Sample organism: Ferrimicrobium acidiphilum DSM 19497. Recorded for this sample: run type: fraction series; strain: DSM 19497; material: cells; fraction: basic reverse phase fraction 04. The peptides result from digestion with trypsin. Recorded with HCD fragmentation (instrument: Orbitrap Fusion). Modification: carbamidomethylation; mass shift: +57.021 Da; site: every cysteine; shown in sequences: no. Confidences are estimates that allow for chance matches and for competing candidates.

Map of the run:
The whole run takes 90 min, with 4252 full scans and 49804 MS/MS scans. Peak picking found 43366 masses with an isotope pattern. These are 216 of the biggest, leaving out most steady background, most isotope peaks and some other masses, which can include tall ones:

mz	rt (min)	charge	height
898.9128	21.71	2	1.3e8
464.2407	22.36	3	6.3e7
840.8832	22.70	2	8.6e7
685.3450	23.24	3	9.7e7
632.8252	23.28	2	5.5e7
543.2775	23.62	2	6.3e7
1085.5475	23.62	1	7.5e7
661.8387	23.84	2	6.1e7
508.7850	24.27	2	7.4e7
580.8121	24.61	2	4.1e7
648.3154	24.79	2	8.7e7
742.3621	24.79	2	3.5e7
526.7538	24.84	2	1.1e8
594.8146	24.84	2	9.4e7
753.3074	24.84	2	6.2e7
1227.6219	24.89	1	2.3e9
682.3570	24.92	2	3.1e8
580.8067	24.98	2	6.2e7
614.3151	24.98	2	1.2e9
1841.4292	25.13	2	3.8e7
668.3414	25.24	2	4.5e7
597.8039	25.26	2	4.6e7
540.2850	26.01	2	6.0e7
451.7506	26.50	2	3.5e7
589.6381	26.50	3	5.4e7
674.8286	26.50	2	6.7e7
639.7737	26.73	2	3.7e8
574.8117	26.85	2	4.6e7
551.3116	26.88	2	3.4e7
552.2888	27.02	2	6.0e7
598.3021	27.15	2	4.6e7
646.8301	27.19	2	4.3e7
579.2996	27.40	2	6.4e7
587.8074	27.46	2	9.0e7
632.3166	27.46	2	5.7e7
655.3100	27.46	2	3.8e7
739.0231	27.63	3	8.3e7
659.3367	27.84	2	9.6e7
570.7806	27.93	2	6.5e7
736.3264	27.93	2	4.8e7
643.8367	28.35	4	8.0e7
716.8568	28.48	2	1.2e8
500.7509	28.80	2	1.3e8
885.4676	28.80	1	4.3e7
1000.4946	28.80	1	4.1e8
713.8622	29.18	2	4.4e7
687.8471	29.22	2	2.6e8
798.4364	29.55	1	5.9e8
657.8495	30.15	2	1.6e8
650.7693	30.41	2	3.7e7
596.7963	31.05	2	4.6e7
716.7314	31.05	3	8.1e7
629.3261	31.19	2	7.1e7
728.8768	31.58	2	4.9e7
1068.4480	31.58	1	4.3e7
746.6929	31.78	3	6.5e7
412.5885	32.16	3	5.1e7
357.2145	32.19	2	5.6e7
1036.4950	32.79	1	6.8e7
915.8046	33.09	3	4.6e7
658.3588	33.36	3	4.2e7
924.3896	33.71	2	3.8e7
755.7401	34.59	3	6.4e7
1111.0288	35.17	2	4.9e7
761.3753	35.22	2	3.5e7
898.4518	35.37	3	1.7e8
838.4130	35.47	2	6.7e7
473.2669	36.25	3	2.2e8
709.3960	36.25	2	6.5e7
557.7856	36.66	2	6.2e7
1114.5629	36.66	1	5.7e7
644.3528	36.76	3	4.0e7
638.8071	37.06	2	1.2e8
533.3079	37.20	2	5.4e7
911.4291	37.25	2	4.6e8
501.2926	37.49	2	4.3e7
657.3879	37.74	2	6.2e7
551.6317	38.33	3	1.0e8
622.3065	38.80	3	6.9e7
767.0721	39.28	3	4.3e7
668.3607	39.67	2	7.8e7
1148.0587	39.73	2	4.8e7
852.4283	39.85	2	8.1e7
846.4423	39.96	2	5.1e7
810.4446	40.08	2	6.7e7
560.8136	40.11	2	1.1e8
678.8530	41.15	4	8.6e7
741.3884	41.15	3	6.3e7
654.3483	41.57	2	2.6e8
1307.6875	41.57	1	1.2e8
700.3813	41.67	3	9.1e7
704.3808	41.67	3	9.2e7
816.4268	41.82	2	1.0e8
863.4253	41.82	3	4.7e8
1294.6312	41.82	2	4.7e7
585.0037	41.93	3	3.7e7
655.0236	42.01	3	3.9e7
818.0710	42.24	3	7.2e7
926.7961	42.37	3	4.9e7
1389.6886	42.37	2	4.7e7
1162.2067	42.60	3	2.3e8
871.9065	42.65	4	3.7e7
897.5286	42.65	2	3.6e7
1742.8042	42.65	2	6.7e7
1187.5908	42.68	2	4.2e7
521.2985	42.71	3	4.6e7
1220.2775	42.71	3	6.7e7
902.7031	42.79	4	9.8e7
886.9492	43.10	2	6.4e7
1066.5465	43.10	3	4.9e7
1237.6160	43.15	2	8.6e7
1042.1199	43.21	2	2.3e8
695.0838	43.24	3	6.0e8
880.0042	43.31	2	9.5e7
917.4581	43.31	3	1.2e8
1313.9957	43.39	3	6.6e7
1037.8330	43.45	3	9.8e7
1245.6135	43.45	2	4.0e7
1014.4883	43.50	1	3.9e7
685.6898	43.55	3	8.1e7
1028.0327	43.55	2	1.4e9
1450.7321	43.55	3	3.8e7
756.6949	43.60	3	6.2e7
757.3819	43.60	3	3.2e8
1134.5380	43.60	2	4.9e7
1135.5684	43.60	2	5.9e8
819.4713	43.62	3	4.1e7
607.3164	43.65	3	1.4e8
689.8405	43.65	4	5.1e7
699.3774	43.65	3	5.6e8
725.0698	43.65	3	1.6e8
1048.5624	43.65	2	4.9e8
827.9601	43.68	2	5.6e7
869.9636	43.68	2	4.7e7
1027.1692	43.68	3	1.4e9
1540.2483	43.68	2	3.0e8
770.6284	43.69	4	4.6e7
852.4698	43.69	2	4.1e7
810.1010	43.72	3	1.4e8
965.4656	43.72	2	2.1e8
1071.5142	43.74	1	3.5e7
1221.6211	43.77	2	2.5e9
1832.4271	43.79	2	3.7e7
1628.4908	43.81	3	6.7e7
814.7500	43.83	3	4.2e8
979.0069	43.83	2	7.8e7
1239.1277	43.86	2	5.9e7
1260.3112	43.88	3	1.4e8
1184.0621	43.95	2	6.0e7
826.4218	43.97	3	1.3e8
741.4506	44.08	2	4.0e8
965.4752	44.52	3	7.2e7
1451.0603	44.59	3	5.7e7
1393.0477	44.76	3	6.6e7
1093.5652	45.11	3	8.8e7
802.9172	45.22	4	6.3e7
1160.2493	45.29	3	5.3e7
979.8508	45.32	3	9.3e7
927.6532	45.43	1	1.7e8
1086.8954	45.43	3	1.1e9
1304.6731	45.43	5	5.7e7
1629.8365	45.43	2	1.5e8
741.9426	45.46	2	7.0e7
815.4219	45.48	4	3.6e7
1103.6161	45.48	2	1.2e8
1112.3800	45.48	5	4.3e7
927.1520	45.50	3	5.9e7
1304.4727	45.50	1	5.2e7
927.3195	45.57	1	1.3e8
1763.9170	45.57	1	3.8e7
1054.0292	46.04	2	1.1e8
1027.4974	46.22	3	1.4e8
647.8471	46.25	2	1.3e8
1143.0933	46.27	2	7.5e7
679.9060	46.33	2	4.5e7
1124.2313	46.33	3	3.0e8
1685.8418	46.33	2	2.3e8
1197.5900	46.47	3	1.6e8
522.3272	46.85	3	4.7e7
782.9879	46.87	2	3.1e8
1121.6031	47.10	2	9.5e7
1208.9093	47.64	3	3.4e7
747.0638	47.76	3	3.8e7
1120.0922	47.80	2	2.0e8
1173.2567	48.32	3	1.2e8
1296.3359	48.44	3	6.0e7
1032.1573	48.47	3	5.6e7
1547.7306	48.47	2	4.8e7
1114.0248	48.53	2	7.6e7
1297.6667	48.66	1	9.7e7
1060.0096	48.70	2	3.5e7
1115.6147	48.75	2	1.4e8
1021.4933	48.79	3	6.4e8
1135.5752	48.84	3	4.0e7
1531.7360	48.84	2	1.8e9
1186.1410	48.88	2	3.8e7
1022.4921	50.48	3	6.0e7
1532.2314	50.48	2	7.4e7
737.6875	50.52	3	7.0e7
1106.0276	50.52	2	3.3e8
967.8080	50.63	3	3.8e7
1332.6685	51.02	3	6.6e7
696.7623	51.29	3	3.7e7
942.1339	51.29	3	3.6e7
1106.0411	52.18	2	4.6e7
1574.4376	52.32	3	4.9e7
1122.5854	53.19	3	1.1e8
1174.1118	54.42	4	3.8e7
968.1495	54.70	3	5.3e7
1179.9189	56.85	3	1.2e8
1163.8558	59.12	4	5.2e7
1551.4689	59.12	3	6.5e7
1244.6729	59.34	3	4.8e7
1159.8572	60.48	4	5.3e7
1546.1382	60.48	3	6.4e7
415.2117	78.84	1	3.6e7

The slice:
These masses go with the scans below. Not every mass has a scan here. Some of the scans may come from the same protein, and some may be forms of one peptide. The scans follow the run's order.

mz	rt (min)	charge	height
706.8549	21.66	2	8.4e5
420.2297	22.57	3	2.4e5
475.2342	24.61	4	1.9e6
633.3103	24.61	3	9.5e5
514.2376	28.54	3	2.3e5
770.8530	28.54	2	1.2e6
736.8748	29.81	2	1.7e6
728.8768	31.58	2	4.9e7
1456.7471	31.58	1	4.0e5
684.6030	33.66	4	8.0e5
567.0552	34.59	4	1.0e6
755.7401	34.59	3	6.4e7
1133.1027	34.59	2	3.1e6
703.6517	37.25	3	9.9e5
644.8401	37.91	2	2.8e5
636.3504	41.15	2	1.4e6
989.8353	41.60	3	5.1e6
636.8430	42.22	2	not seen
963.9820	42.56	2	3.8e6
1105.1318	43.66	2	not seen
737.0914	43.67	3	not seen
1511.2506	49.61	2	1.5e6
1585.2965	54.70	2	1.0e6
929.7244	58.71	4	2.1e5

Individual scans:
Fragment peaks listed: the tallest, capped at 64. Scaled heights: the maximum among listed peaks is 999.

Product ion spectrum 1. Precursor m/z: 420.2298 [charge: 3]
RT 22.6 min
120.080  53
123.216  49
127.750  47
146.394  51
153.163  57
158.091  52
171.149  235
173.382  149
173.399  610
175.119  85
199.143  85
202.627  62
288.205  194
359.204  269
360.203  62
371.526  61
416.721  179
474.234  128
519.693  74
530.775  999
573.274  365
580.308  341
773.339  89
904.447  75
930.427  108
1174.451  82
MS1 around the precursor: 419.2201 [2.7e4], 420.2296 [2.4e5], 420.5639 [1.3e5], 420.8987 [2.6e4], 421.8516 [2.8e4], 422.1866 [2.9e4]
Explained peaks: y1-NH3 at 158.091, a2 at 171.149, y1 at 175.119, b2 at 199.143, y2 at 288.205, y6²⁺ at 359.204, y7²⁺ at 416.721, y8²⁺ at 474.234, y9²⁺ at 530.775, y10²⁺ at 580.308, y8-NH3 at 930.427
Rank 1: VVIDDSRGEIR, 0.99

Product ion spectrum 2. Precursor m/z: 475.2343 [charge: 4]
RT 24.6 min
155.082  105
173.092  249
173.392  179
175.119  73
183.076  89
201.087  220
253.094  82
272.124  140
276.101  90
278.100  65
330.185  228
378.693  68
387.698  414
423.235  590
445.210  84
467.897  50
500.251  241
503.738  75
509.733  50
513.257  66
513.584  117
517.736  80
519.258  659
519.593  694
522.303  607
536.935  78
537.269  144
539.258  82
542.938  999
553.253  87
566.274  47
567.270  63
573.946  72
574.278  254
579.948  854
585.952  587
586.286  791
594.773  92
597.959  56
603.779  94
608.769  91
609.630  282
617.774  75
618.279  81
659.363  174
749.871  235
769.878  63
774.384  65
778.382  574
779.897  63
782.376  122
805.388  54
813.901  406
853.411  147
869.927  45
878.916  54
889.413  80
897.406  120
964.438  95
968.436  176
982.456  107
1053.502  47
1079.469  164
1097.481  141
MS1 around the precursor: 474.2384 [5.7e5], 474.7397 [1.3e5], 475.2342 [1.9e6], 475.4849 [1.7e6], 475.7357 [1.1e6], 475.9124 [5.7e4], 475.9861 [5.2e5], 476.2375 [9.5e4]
Explained peaks: int GP at 155.082, int AE-CO at 173.092, y1 at 175.119, int AE-H2O at 183.076, int AE at 201.087, int DH at 253.094, b3 at 272.124, y5²⁺ at 330.185, y6-H2O²⁺ at 378.693, y6²⁺ at 387.698, y3 at 423.235, y7²⁺ at 445.210, y11³⁺ at 467.897, y12³⁺ at 500.251, y8²⁺ at 509.733, y13³⁺ at 519.258, y13³⁺ isotope at 519.593, y4 at 522.303, y14³⁺ at 542.938, y9²⁺ at 566.274, y15³⁺ at 585.952, y15³⁺ isotope at 586.286, y16³⁺ at 609.630, y5 at 659.363, y12²⁺ at 749.871, y6 at 774.384, y13²⁺ at 778.382, y14-NH3²⁺ at 805.388, y14²⁺ at 813.901, y7 at 889.413
Rank 1: AAEAGPNRIEDDHVFTR, 0.99

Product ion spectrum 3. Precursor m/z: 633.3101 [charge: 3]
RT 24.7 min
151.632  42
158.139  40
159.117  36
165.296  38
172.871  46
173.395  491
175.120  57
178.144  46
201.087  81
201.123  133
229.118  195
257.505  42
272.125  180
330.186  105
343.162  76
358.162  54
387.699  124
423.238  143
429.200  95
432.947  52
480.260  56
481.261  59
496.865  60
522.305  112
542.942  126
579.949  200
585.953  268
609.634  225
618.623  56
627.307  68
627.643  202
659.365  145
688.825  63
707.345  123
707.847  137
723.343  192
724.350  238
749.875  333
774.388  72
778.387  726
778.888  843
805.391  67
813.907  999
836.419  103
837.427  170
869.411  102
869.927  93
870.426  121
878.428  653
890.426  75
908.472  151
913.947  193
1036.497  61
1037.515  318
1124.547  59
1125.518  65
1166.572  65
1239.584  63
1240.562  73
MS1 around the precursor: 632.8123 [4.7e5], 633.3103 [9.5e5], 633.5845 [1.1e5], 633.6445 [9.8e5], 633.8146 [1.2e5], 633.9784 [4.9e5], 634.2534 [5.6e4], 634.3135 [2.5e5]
The same neutral mass as scan 2, in a different charge state and at about the same time. Recurring here: scan 2's y6, y6²⁺, y12²⁺, y13²⁺, y14²⁺, y14³⁺, y15³⁺ and y16³⁺.
Explained peaks: y1 at 175.120, int AE at 201.087, b3 at 272.125, y5²⁺ at 330.186, b4 at 343.162, int IED at 358.162, y6²⁺ at 387.699, y3 at 423.238, y4 at 522.305, y14³⁺ at 542.942, y15³⁺ at 585.953, y16³⁺ at 609.634, p-H2O³⁺ at 627.307, p-NH3³⁺ at 627.643, y5 at 659.365, y12²⁺ at 749.875, y6 at 774.388, y13²⁺ at 778.387, y13²⁺ isotope at 778.888, y14-NH3²⁺ at 805.391, y14²⁺ at 813.907, y15²⁺ at 878.428, y16²⁺ at 913.947, b11 at 1124.547
Rank 1: AAEAGPNRIEDDHVFTR, 0.99

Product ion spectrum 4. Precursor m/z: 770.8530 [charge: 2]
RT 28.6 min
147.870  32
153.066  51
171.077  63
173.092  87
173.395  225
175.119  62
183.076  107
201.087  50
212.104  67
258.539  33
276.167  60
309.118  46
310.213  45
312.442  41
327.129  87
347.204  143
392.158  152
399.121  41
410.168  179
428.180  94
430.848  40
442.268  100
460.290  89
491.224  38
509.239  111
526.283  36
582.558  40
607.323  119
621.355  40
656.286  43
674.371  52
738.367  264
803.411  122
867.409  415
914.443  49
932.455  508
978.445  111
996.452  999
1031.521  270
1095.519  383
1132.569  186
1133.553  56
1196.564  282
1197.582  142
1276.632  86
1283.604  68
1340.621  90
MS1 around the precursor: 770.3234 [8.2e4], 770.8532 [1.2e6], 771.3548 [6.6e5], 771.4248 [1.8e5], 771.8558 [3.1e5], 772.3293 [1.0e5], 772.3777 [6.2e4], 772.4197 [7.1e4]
Explained peaks: a2 at 173.092, y1 at 175.119, b2-H2O at 183.076, b2 at 201.087, y2 at 276.167, b4-H2O at 327.129, y3 at 347.204, b5-H2O at 428.180, y4 at 460.290, y5 at 607.323, b7-H2O at 656.286, y6-CH4SO at 674.371, y6 at 738.367, y7-CH4SO at 803.411, y7 at 867.409, y8-CH4SO at 932.455, y8-H2O at 978.445, y8 at 996.452, y9-CH4SO at 1031.521, y9 at 1095.519, y10-CH4SO at 1132.569, y10 at 1196.564, y12-CH4SO at 1276.632, y11 at 1283.604, y12 at 1340.621
Rank 1: EAGSTVEEMM[Oxidation]IATR, 0.95

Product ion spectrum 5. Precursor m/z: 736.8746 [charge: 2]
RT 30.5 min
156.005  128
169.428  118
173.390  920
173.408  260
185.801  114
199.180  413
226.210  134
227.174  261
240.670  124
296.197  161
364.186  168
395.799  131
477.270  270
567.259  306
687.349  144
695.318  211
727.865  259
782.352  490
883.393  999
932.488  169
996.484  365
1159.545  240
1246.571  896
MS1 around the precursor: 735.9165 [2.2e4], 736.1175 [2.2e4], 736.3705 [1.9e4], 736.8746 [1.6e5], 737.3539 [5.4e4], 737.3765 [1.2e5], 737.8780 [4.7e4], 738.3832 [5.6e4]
Explained peaks: a2 at 199.180, b2 at 227.174, b3-H2O at 296.197, int ISY at 364.186, b4 at 477.270, y5 at 567.259, y6 at 695.318, p-H2O²⁺ at 727.865, y7 at 782.352, y8 at 883.393, y9-CH4SO at 932.488, y9 at 996.484, y10 at 1159.545, y11 at 1246.571
Rank 1: LISYLTSQSGM[Oxidation]TR, 0.99

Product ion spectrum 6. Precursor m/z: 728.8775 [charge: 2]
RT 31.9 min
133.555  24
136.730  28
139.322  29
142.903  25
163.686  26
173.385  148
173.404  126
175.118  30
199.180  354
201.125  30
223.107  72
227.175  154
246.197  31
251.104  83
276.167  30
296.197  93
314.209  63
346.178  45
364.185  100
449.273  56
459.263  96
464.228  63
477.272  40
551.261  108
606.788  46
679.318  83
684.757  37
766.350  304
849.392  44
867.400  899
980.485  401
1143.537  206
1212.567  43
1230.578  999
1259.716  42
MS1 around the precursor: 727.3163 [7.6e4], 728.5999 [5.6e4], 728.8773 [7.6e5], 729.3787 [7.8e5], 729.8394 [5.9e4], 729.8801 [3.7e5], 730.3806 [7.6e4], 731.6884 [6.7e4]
Compared with scan 5, this peptide measures about 15.99 Da lighter. Shared peaks include that scan's b2 and b4. Moved by the same mass: scan 5's y5 to 551.261, y6 to 679.318, y7 to 766.350, y8 to 867.400, y9 to 980.485.
Explained peaks: y1 at 175.118, a2 at 199.180, int IS at 201.125, int SY-CO at 223.107, b2 at 227.175, int SY at 251.104, y2 at 276.167, b3-H2O at 296.197, b3 at 314.209, int ISY-H2O at 346.178, int ISY at 364.185, a4 at 449.273, b4-H2O at 459.263, y4 at 464.228, b4 at 477.272, y5 at 551.261, y11-H2O²⁺ at 606.788, y6 at 679.318, y7 at 766.350, y8-H2O at 849.392, y8 at 867.400, y9 at 980.485, y10 at 1143.537, y11-H2O at 1212.567, y11 at 1230.578
Rank 1: LISYLTSQSGMTR, 0.99

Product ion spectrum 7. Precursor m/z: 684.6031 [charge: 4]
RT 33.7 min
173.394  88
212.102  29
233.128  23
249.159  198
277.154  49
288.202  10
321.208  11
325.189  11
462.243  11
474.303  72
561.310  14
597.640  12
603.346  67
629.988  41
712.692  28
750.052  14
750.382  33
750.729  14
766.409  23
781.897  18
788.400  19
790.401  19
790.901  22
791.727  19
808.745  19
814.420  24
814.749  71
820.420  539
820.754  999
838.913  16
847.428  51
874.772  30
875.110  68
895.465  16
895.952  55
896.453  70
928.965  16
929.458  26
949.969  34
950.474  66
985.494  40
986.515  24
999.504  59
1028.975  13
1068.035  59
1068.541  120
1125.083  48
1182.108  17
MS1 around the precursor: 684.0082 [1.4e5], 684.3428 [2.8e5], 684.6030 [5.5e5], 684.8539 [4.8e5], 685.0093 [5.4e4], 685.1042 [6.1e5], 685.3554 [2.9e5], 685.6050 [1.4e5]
Explained peaks: a2 at 249.159, b2 at 277.154, y2 at 288.202, int PNI at 325.189, int PNIH at 462.243, y4 at 474.303, int PNIHV at 561.310, y5 at 603.346, y20³⁺ at 750.052, y20³⁺ isotope at 750.382, y6 at 766.409, y22³⁺ at 820.420, y22³⁺ isotope at 820.754, y23³⁺ at 874.772, y23³⁺ isotope at 875.110, y17²⁺ at 949.969, y17²⁺ isotope at 950.474, b18²⁺ at 985.494, y18²⁺ at 999.504, y19²⁺ at 1068.035, y19²⁺ isotope at 1068.541
Rank 1: LYPNIHVNYRPISGSGSNYESVLR, 0.90

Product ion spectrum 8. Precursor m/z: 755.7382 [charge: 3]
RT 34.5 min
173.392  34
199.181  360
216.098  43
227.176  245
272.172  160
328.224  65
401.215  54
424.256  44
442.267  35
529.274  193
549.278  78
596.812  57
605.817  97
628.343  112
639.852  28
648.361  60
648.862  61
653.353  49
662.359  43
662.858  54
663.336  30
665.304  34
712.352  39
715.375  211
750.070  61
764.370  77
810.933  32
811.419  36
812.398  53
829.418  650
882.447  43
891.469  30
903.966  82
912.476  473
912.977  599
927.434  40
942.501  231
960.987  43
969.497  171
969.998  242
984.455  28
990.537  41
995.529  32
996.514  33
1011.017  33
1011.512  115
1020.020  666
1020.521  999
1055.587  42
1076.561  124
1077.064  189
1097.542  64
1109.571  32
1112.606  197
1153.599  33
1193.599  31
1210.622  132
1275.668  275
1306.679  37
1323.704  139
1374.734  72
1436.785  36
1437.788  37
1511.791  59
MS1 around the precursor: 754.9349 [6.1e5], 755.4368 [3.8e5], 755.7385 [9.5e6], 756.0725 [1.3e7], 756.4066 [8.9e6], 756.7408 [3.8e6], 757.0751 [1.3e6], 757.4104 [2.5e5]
Explained peaks: a2 at 199.181, int TN at 216.098, b2 at 227.176, y2 at 272.172, b3 at 328.224, y3 at 401.215, b4-H2O at 424.256, b4 at 442.267, y4 at 529.274, int PSQHV at 549.278, b11-H2O²⁺ at 596.812, b11²⁺ at 605.817, y5 at 628.343, b12-H2O²⁺ at 653.353, b12²⁺ at 662.359, b12²⁺ isotope at 662.858, y6 at 715.375, p-NH3³⁺ at 750.070, y7-NH3 at 812.398, y7 at 829.418, b8 at 891.469, y16-NH3²⁺ at 903.966, y16²⁺ at 912.476, y16²⁺ isotope at 912.977, y8 at 942.501, y17-NH3²⁺ at 960.987, y17²⁺ at 969.497, y17²⁺ isotope at 969.998, b9 at 990.537, y18-H2O²⁺ at 1011.017, y18-NH3²⁺ at 1011.512, y18²⁺ at 1020.020, y18²⁺ isotope at 1020.521, y9 at 1055.587, y19²⁺ at 1076.561, y19²⁺ isotope at 1077.064, y10 at 1112.606, b10 at 1153.599, b11-NH3 at 1193.599, b11 at 1210.622, y11 at 1275.668, b12-NH3 at 1306.679, b12 at 1323.704, y12 at 1374.734, b13 at 1436.785, b13 isotope at 1437.788, y13 at 1511.791
Rank 1: ILTNPSQHVYGLINSVQEPR, 0.99

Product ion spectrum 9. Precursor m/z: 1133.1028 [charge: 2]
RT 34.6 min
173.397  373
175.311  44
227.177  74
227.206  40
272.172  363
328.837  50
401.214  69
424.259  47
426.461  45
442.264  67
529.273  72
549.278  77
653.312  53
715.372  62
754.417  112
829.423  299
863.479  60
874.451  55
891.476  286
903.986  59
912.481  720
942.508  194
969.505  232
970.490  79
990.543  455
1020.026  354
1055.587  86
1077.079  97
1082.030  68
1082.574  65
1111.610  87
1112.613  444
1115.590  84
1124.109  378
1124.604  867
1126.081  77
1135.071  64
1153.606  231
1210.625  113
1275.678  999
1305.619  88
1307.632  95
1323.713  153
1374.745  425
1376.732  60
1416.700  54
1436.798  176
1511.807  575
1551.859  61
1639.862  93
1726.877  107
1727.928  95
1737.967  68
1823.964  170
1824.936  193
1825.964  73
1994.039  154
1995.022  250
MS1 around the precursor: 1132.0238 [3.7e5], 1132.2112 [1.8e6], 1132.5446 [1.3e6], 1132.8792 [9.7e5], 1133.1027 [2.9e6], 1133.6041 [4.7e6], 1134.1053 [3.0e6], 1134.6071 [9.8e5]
The same neutral mass as scan 8, in a different charge state and at about the same time. The peaks in common include scan 8's y9, y10, y11, y12, y13, y16²⁺, y17²⁺ and y18²⁺.
Explained peaks: b2 at 227.177, y2 at 272.172, y3 at 401.214, b4-H2O at 424.259, b4 at 442.264, y4 at 529.273, int PSQHV at 549.278, y6 at 715.372, b7 at 754.417, y7 at 829.423, a8 at 863.479, b8-NH3 at 874.451, b8 at 891.476, y16²⁺ at 912.481, y8 at 942.508, y17²⁺ at 969.505, b9 at 990.543, y18²⁺ at 1020.026, y9 at 1055.587, y10 at 1112.613, p-H2O²⁺ at 1124.109, p-NH3²⁺ at 1124.604, b10 at 1153.606, b11 at 1210.625, y11 at 1275.678, b12 at 1323.713, y12 at 1374.745, b13 at 1436.798, y13 at 1511.807, y14 at 1639.862, y15 at 1726.877, y16 at 1823.964, b18 at 1994.039
Rank 1: ILTNPSQHVYGLINSVQEPR, 0.99

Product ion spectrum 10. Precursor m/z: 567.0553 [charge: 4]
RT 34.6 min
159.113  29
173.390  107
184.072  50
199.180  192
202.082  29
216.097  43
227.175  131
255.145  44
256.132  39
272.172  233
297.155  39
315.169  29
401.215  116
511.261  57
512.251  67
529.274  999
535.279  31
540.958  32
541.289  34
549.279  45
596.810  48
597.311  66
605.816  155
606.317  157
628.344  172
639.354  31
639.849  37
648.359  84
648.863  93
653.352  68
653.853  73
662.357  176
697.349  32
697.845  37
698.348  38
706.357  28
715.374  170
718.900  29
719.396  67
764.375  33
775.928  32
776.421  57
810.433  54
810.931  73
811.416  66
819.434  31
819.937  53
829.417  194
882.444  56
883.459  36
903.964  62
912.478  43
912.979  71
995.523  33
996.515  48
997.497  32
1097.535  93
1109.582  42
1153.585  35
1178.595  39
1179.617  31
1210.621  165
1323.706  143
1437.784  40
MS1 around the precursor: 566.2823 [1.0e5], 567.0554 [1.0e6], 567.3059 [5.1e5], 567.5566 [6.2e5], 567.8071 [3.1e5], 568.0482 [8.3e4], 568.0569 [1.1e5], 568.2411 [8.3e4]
Same neutral mass as scan 8, at another charge and at about the same time. The peaks in common include scan 8's b12²⁺, y2, y3, y4, y5, y6, y7 and y16²⁺.
Explained peaks: int NS-H2O at 184.072, a2 at 199.180, int NS at 202.082, int TN at 216.097, b2 at 227.175, y2-NH3 at 255.145, y2 at 272.172, int INS-H2O at 297.155, int INS at 315.169, y3 at 401.215, y4-H2O at 511.261, y4-NH3 at 512.251, y4 at 529.274, int PSQHV at 549.279, b11-H2O²⁺ at 596.810, b11-H2O²⁺ isotope at 597.311, b11²⁺ at 605.816, b11²⁺ isotope at 606.317, y5 at 628.344, b12-H2O²⁺ at 653.352, b12-H2O²⁺ isotope at 653.853, b12²⁺ at 662.357, y6-NH3 at 698.348, y6 at 715.374, b13²⁺ at 718.900, b14²⁺ at 775.928, b15-H2O²⁺ at 810.433, b15-NH3²⁺ at 810.931, b15²⁺ at 819.434, b15²⁺ isotope at 819.937, y7 at 829.417, y16-NH3²⁺ at 903.964, y16²⁺ at 912.478, y16²⁺ isotope at 912.979, b11 at 1210.621, b12 at 1323.706
Rank 1: ILTNPSQHVYGLINSVQEPR, 0.99

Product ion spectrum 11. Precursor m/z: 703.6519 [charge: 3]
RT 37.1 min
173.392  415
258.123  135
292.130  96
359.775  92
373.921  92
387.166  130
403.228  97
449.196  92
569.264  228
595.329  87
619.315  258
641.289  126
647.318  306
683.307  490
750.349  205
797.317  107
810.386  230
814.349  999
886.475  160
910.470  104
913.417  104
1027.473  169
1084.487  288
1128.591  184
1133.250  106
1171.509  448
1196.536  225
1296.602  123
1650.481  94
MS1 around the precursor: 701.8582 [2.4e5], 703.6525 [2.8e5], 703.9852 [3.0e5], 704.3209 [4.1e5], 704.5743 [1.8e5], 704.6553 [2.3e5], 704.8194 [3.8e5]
Explained peaks: b2 at 258.123, int YQ at 292.130, b3 at 387.166, y5 at 569.264, y13-H2O²⁺ at 641.289, b5 at 647.318, y6 at 683.307, y7-CH4SO at 750.349, y7-NH3 at 797.317, b6 at 810.386, y7 at 814.349, y8 at 913.417, y10 at 1027.473, y11 at 1084.487, y12 at 1171.509, b11 at 1196.536
Rank 1: WAEFLYQSGGGVMNSTM[Oxidation]SK, 0.99

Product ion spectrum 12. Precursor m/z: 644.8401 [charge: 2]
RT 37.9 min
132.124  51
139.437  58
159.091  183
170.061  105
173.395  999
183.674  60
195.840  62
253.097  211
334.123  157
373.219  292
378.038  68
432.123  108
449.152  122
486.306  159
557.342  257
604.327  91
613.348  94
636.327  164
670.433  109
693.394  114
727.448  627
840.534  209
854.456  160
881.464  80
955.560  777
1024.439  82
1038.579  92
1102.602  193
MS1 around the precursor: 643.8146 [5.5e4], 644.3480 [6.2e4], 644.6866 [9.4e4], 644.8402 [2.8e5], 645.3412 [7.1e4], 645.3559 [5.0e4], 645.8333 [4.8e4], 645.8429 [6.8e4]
Explained peaks: imm. W at 159.091, b2 at 334.123, y3 at 373.219, b3-NH3 at 432.123, b3 at 449.152, y4 at 486.306, y5 at 557.342, p-NH3²⁺ at 636.327, y6 at 670.433, y7 at 727.448, y8 at 840.534, y9 at 955.560, y10 at 1102.602
Rank 1: WM[Oxidation]N[Deamidated]LGLALPTR, 0.98

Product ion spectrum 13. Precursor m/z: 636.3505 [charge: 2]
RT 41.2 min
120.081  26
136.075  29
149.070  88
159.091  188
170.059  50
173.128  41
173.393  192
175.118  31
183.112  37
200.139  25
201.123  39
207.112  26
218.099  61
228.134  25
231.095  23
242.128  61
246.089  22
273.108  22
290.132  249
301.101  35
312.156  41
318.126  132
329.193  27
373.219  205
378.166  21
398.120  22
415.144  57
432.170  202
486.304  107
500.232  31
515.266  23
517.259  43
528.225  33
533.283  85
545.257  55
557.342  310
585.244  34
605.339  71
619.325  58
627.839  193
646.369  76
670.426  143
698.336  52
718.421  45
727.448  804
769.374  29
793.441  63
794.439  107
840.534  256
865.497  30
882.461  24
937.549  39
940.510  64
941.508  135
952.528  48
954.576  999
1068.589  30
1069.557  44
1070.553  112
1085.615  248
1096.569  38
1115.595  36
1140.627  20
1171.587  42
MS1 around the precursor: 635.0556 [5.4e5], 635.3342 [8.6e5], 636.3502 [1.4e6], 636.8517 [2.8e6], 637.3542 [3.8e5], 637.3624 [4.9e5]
Compared with scan 12, the neutral mass is about 16.98 Da lighter. Recurring here: that scan's y3, y4, y5, y6, y7 and y8. Moved by the same mass: that scan's b3 to 432.170, y10 to 1085.615.
Explained peaks: imm. W at 159.091, y1 at 175.118, int NL-CO at 200.139, int NL at 228.134, int MN at 246.089, a2 at 290.132, b2 at 318.126, y3 at 373.219, b3-NH3 at 415.144, b3 at 432.170, y4 at 486.304, a4 at 517.259, b4-NH3 at 528.225, b4 at 545.257, y5 at 557.342, b5-NH3 at 585.244, p-NH3²⁺ at 627.839, y6 at 670.426, b6-NH3 at 698.336, y7 at 727.448, b7-NH3 at 769.374, y8 at 840.534, b8-NH3 at 882.461, y9-NH3 at 937.549, y9 at 954.576, y10-NH3 at 1068.589, y10 at 1085.615
Rank 1: WMNLGLALPTR, 0.99
Further peaks fit a co-eluting peptide: VTEFFIGFGPR/2 at m/z 635.34, with b2 at 201.123, y3 at 329.193, y5 at 533.283, y6 at 646.369, y7 at 793.441, y8 at 940.510

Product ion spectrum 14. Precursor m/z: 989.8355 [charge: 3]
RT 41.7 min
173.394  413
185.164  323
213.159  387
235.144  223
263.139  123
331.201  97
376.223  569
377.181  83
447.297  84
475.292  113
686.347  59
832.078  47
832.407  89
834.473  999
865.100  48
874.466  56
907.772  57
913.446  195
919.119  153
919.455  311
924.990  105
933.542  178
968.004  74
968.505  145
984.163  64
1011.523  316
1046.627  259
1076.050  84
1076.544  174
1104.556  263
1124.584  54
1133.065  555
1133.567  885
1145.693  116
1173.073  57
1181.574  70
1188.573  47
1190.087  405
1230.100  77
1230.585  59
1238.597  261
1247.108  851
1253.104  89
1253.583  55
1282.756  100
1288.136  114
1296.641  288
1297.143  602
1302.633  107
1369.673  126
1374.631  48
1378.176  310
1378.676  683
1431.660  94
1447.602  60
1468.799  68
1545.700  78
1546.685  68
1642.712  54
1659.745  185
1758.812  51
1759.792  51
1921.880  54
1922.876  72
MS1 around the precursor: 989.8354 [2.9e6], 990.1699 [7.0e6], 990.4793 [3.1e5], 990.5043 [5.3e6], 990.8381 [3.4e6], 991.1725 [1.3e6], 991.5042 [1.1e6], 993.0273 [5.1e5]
Explained peaks: a2 at 185.164, b2 at 213.159, int YV-CO at 235.144, int YV at 263.139, b3 at 376.223, int YVN at 377.181, a4 at 447.297, b4 at 475.292, b6-NH3 at 686.347, y7 at 834.473, y25³⁺ at 919.119, y25³⁺ isotope at 919.455, y8 at 933.542, y17²⁺ at 968.004, y17²⁺ isotope at 968.505, p-NH3³⁺ at 984.163, y18²⁺ at 1011.523, y9 at 1046.627, y19²⁺ at 1076.050, y19²⁺ isotope at 1076.544, y20²⁺ at 1104.556, y21²⁺ at 1133.065, y21²⁺ isotope at 1133.567, y10 at 1145.693, y22-NH3²⁺ at 1181.574, y22²⁺ at 1190.087, y23-NH3²⁺ at 1238.597, y23²⁺ at 1247.108, y11 at 1282.756, y24-NH3²⁺ at 1288.136, y24²⁺ at 1296.641, y24²⁺ isotope at 1297.143, y25-NH3²⁺ at 1369.673, y25²⁺ at 1378.176, y25²⁺ isotope at 1378.676, b18 at 1921.880, b18 isotope at 1922.876
Rank 1: VIYVNNGGESSTFMADHVLVPLNSYIK, 0.99

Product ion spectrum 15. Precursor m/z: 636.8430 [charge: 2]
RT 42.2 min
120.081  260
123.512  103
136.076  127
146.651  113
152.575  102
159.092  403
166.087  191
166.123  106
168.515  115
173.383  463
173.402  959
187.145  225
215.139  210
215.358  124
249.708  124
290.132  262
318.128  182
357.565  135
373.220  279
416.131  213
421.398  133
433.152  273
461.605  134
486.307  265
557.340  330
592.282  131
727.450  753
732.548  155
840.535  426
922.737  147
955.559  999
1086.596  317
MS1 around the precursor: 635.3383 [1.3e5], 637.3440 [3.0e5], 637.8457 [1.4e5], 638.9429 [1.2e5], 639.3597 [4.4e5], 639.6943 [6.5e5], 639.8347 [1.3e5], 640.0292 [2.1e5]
Relative to scan 13, the neutral mass is about 0.98 Da heavier. Recurring here: that scan's b2, y3, y4, y5, y7 and y8. Shifted by that mass: scan 13's b3 to 433.152, y9 to 955.559, y10 to 1086.596.
Explained peaks: imm. W at 159.092, a2 at 290.132, b2 at 318.128, y3 at 373.220, b3-NH3 at 416.131, b3 at 433.152, y4 at 486.307, y5 at 557.340, y7 at 727.450, y8 at 840.535, y9 at 955.559, y10 at 1086.596
Rank 1: WMN[Deamidated]LGLALPTR, 0.99

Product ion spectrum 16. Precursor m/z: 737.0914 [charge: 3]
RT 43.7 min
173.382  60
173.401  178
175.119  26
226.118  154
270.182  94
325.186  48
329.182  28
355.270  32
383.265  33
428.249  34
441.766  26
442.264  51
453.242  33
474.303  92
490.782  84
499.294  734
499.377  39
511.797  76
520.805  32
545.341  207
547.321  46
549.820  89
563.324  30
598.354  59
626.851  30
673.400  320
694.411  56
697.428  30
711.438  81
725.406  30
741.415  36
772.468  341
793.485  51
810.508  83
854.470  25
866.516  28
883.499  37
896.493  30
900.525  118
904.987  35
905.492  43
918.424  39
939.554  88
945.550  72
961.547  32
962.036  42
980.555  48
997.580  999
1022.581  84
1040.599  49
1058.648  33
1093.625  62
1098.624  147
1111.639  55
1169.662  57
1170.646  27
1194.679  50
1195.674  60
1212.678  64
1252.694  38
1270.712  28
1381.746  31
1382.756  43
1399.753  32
Explained peaks: y1 at 175.119, int PQ at 226.118, b3 at 270.182, int PQV at 325.186, int LTN at 329.182, a4 at 355.270, b4 at 383.265, int TNLV at 428.249, y8-H2O²⁺ at 441.766, int ILTN at 442.264, int PQVQ at 453.242, y4 at 474.303, y9-NH3²⁺ at 490.782, y9²⁺ at 499.294, y5 at 545.341, y10²⁺ at 549.820, b6 at 598.354, y12-H2O²⁺ at 626.851, y6 at 673.400, b7-NH3 at 694.411, b7 at 711.438, y7 at 772.468, b8-NH3 at 793.485, b8 at 810.508, y16-H2O²⁺ at 854.470, y8-NH3 at 883.499, y8 at 900.525, y17-NH3²⁺ at 905.492, b9 at 939.554, y18-H2O²⁺ at 961.547, y18-NH3²⁺ at 962.036, y9-NH3 at 980.555, y9 at 997.580, b10-H2O at 1022.581, b10 at 1040.599, b11-H2O at 1093.625, y10 at 1098.624, b11 at 1111.639, y11 at 1169.662, b12-H2O at 1194.679, b12-H2O isotope at 1195.674, b12 at 1212.678, y12-H2O at 1252.694, y12 at 1270.712, y13-H2O at 1381.746, y13-H2O isotope at 1382.756, y13 at 1399.753
Rank 1: VGILTNLVETATPQVQASVLR, 0.99

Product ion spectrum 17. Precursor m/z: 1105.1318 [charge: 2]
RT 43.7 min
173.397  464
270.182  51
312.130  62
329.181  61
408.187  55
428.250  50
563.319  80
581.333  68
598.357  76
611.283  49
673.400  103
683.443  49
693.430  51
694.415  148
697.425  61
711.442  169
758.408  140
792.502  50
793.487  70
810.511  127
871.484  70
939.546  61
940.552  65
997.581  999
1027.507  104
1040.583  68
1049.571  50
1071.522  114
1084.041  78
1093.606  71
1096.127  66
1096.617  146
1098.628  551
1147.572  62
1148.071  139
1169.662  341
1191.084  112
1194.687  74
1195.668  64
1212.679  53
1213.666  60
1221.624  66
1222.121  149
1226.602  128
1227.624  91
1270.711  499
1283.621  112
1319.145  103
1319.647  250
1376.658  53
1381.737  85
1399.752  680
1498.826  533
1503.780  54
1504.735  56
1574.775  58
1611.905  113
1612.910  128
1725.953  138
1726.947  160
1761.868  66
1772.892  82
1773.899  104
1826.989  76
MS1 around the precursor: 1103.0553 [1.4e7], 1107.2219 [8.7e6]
The same neutral mass as scan 16, at another charge and at about the same time. Shared peaks include scan 16's b9, b12, y6, y9, y10, y11, y12 and y13.
Explained peaks: b3 at 270.182, int LTN at 329.181, int TNLV at 428.250, b6-NH3 at 581.333, b6 at 598.357, y6 at 673.400, a7 at 683.443, b7-H2O at 693.430, b7-NH3 at 694.415, b7 at 711.442, b8-H2O at 792.502, b8-NH3 at 793.487, b8 at 810.511, b9 at 939.546, b9 isotope at 940.552, y9 at 997.581, p-H2O²⁺ at 1096.127, p-NH3²⁺ at 1096.617, y10 at 1098.628, y11 at 1169.662, b12-H2O at 1194.687, b12-NH3 at 1195.668, b12 at 1212.679, y12 at 1270.711, y13-H2O at 1381.737, y13 at 1399.752, y14 at 1498.826, y15 at 1611.905, y15 isotope at 1612.910, y16 at 1725.953, y16 isotope at 1726.947, y17 at 1826.989
Rank 1: VGILTNLVETATPQVQASVLR, 0.99

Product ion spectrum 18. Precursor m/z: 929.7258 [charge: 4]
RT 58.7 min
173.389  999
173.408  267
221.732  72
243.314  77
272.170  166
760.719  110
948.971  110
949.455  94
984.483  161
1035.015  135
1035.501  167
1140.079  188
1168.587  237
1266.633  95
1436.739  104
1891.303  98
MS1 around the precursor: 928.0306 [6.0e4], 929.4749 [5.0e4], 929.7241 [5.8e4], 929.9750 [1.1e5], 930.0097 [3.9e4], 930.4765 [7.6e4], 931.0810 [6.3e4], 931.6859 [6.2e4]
Explained peaks: y2 at 272.170, y18²⁺ at 948.971, y19²⁺ at 984.483, y20²⁺ at 1035.015, y22²⁺ at 1140.079, y23²⁺ at 1168.587, b12 at 1266.633, b14 at 1436.739
Rank 1: YGLLAFASSLDQIGPLTASVEDAALVAEAIM[Oxidation]GHDPR isolated at M+1, 0.60

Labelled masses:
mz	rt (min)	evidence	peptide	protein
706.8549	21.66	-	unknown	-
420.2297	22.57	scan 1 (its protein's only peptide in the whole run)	VVIDDSRGEIR	kdpE2 (rests on one peptide)
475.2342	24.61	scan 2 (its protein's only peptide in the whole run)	AAEAGPNRIEDDHVFTR	AAA domain (Dynein-like subfamily) (A0A0D8FXY4) (rests on one peptide)
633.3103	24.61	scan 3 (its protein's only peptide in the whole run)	AAEAGPNRIEDDHVFTR	AAA domain (Dynein-like subfamily) (A0A0D8FXY4) (rests on one peptide)
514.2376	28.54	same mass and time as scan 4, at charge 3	EAGSTVEEMM[Oxidation]IATR	gatA1
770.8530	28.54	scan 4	EAGSTVEEMM[Oxidation]IATR	gatA1
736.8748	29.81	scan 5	LISYLTSQSGM[Oxidation]TR	msmE
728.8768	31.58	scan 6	LISYLTSQSGMTR	msmE
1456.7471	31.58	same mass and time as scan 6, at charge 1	LISYLTSQSGMTR	msmE
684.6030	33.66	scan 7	LYPNIHVNYRPISGSGSNYESVLR	msmE
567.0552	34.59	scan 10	ILTNPSQHVYGLINSVQEPR	msmE
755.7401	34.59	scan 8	ILTNPSQHVYGLINSVQEPR	msmE
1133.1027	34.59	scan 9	ILTNPSQHVYGLINSVQEPR	msmE
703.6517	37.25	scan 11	WAEFLYQSGGGVMNSTM[Oxidation]SK	msmE
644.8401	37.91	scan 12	WM[Oxidation]N[Deamidated]LGLALPTR	msmE
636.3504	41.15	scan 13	WMNLGLALPTR	msmE
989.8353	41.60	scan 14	VIYVNNGGESSTFMADHVLVPLNSYIK	msmE
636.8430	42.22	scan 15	WMN[Deamidated]LGLALPTR	msmE
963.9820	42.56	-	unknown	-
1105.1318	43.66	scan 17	VGILTNLVETATPQVQASVLR	gatA1
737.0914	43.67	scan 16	VGILTNLVETATPQVQASVLR	gatA1
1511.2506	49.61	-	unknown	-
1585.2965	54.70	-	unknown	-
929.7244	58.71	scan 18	YGLLAFASSLDQIGPLTASVEDAALVAEAIM[Oxidation]GHDPR isolated at M+1 (uncertain)	gatA1, if the peptide is right

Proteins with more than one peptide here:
- Scans 4, 16 and 17: 2 peptides of Glutamyl-tRNA(Gln) amidotransferase subunit A (gatA1, A0A0D8FW34). These scans cover residues 263-283 and 334-347 of its 478 residues. Scan 18 may belong here too.
- Scans 5, 6, 7, 8, 9, 10, 11, 12, 13, 14 and 15: 6 peptides of Multiple sugar-binding protein (msmE, A0A0D8FU92). These scans cover residues 28-51, 62-88, 151-189 and 291-314 of its 389 residues.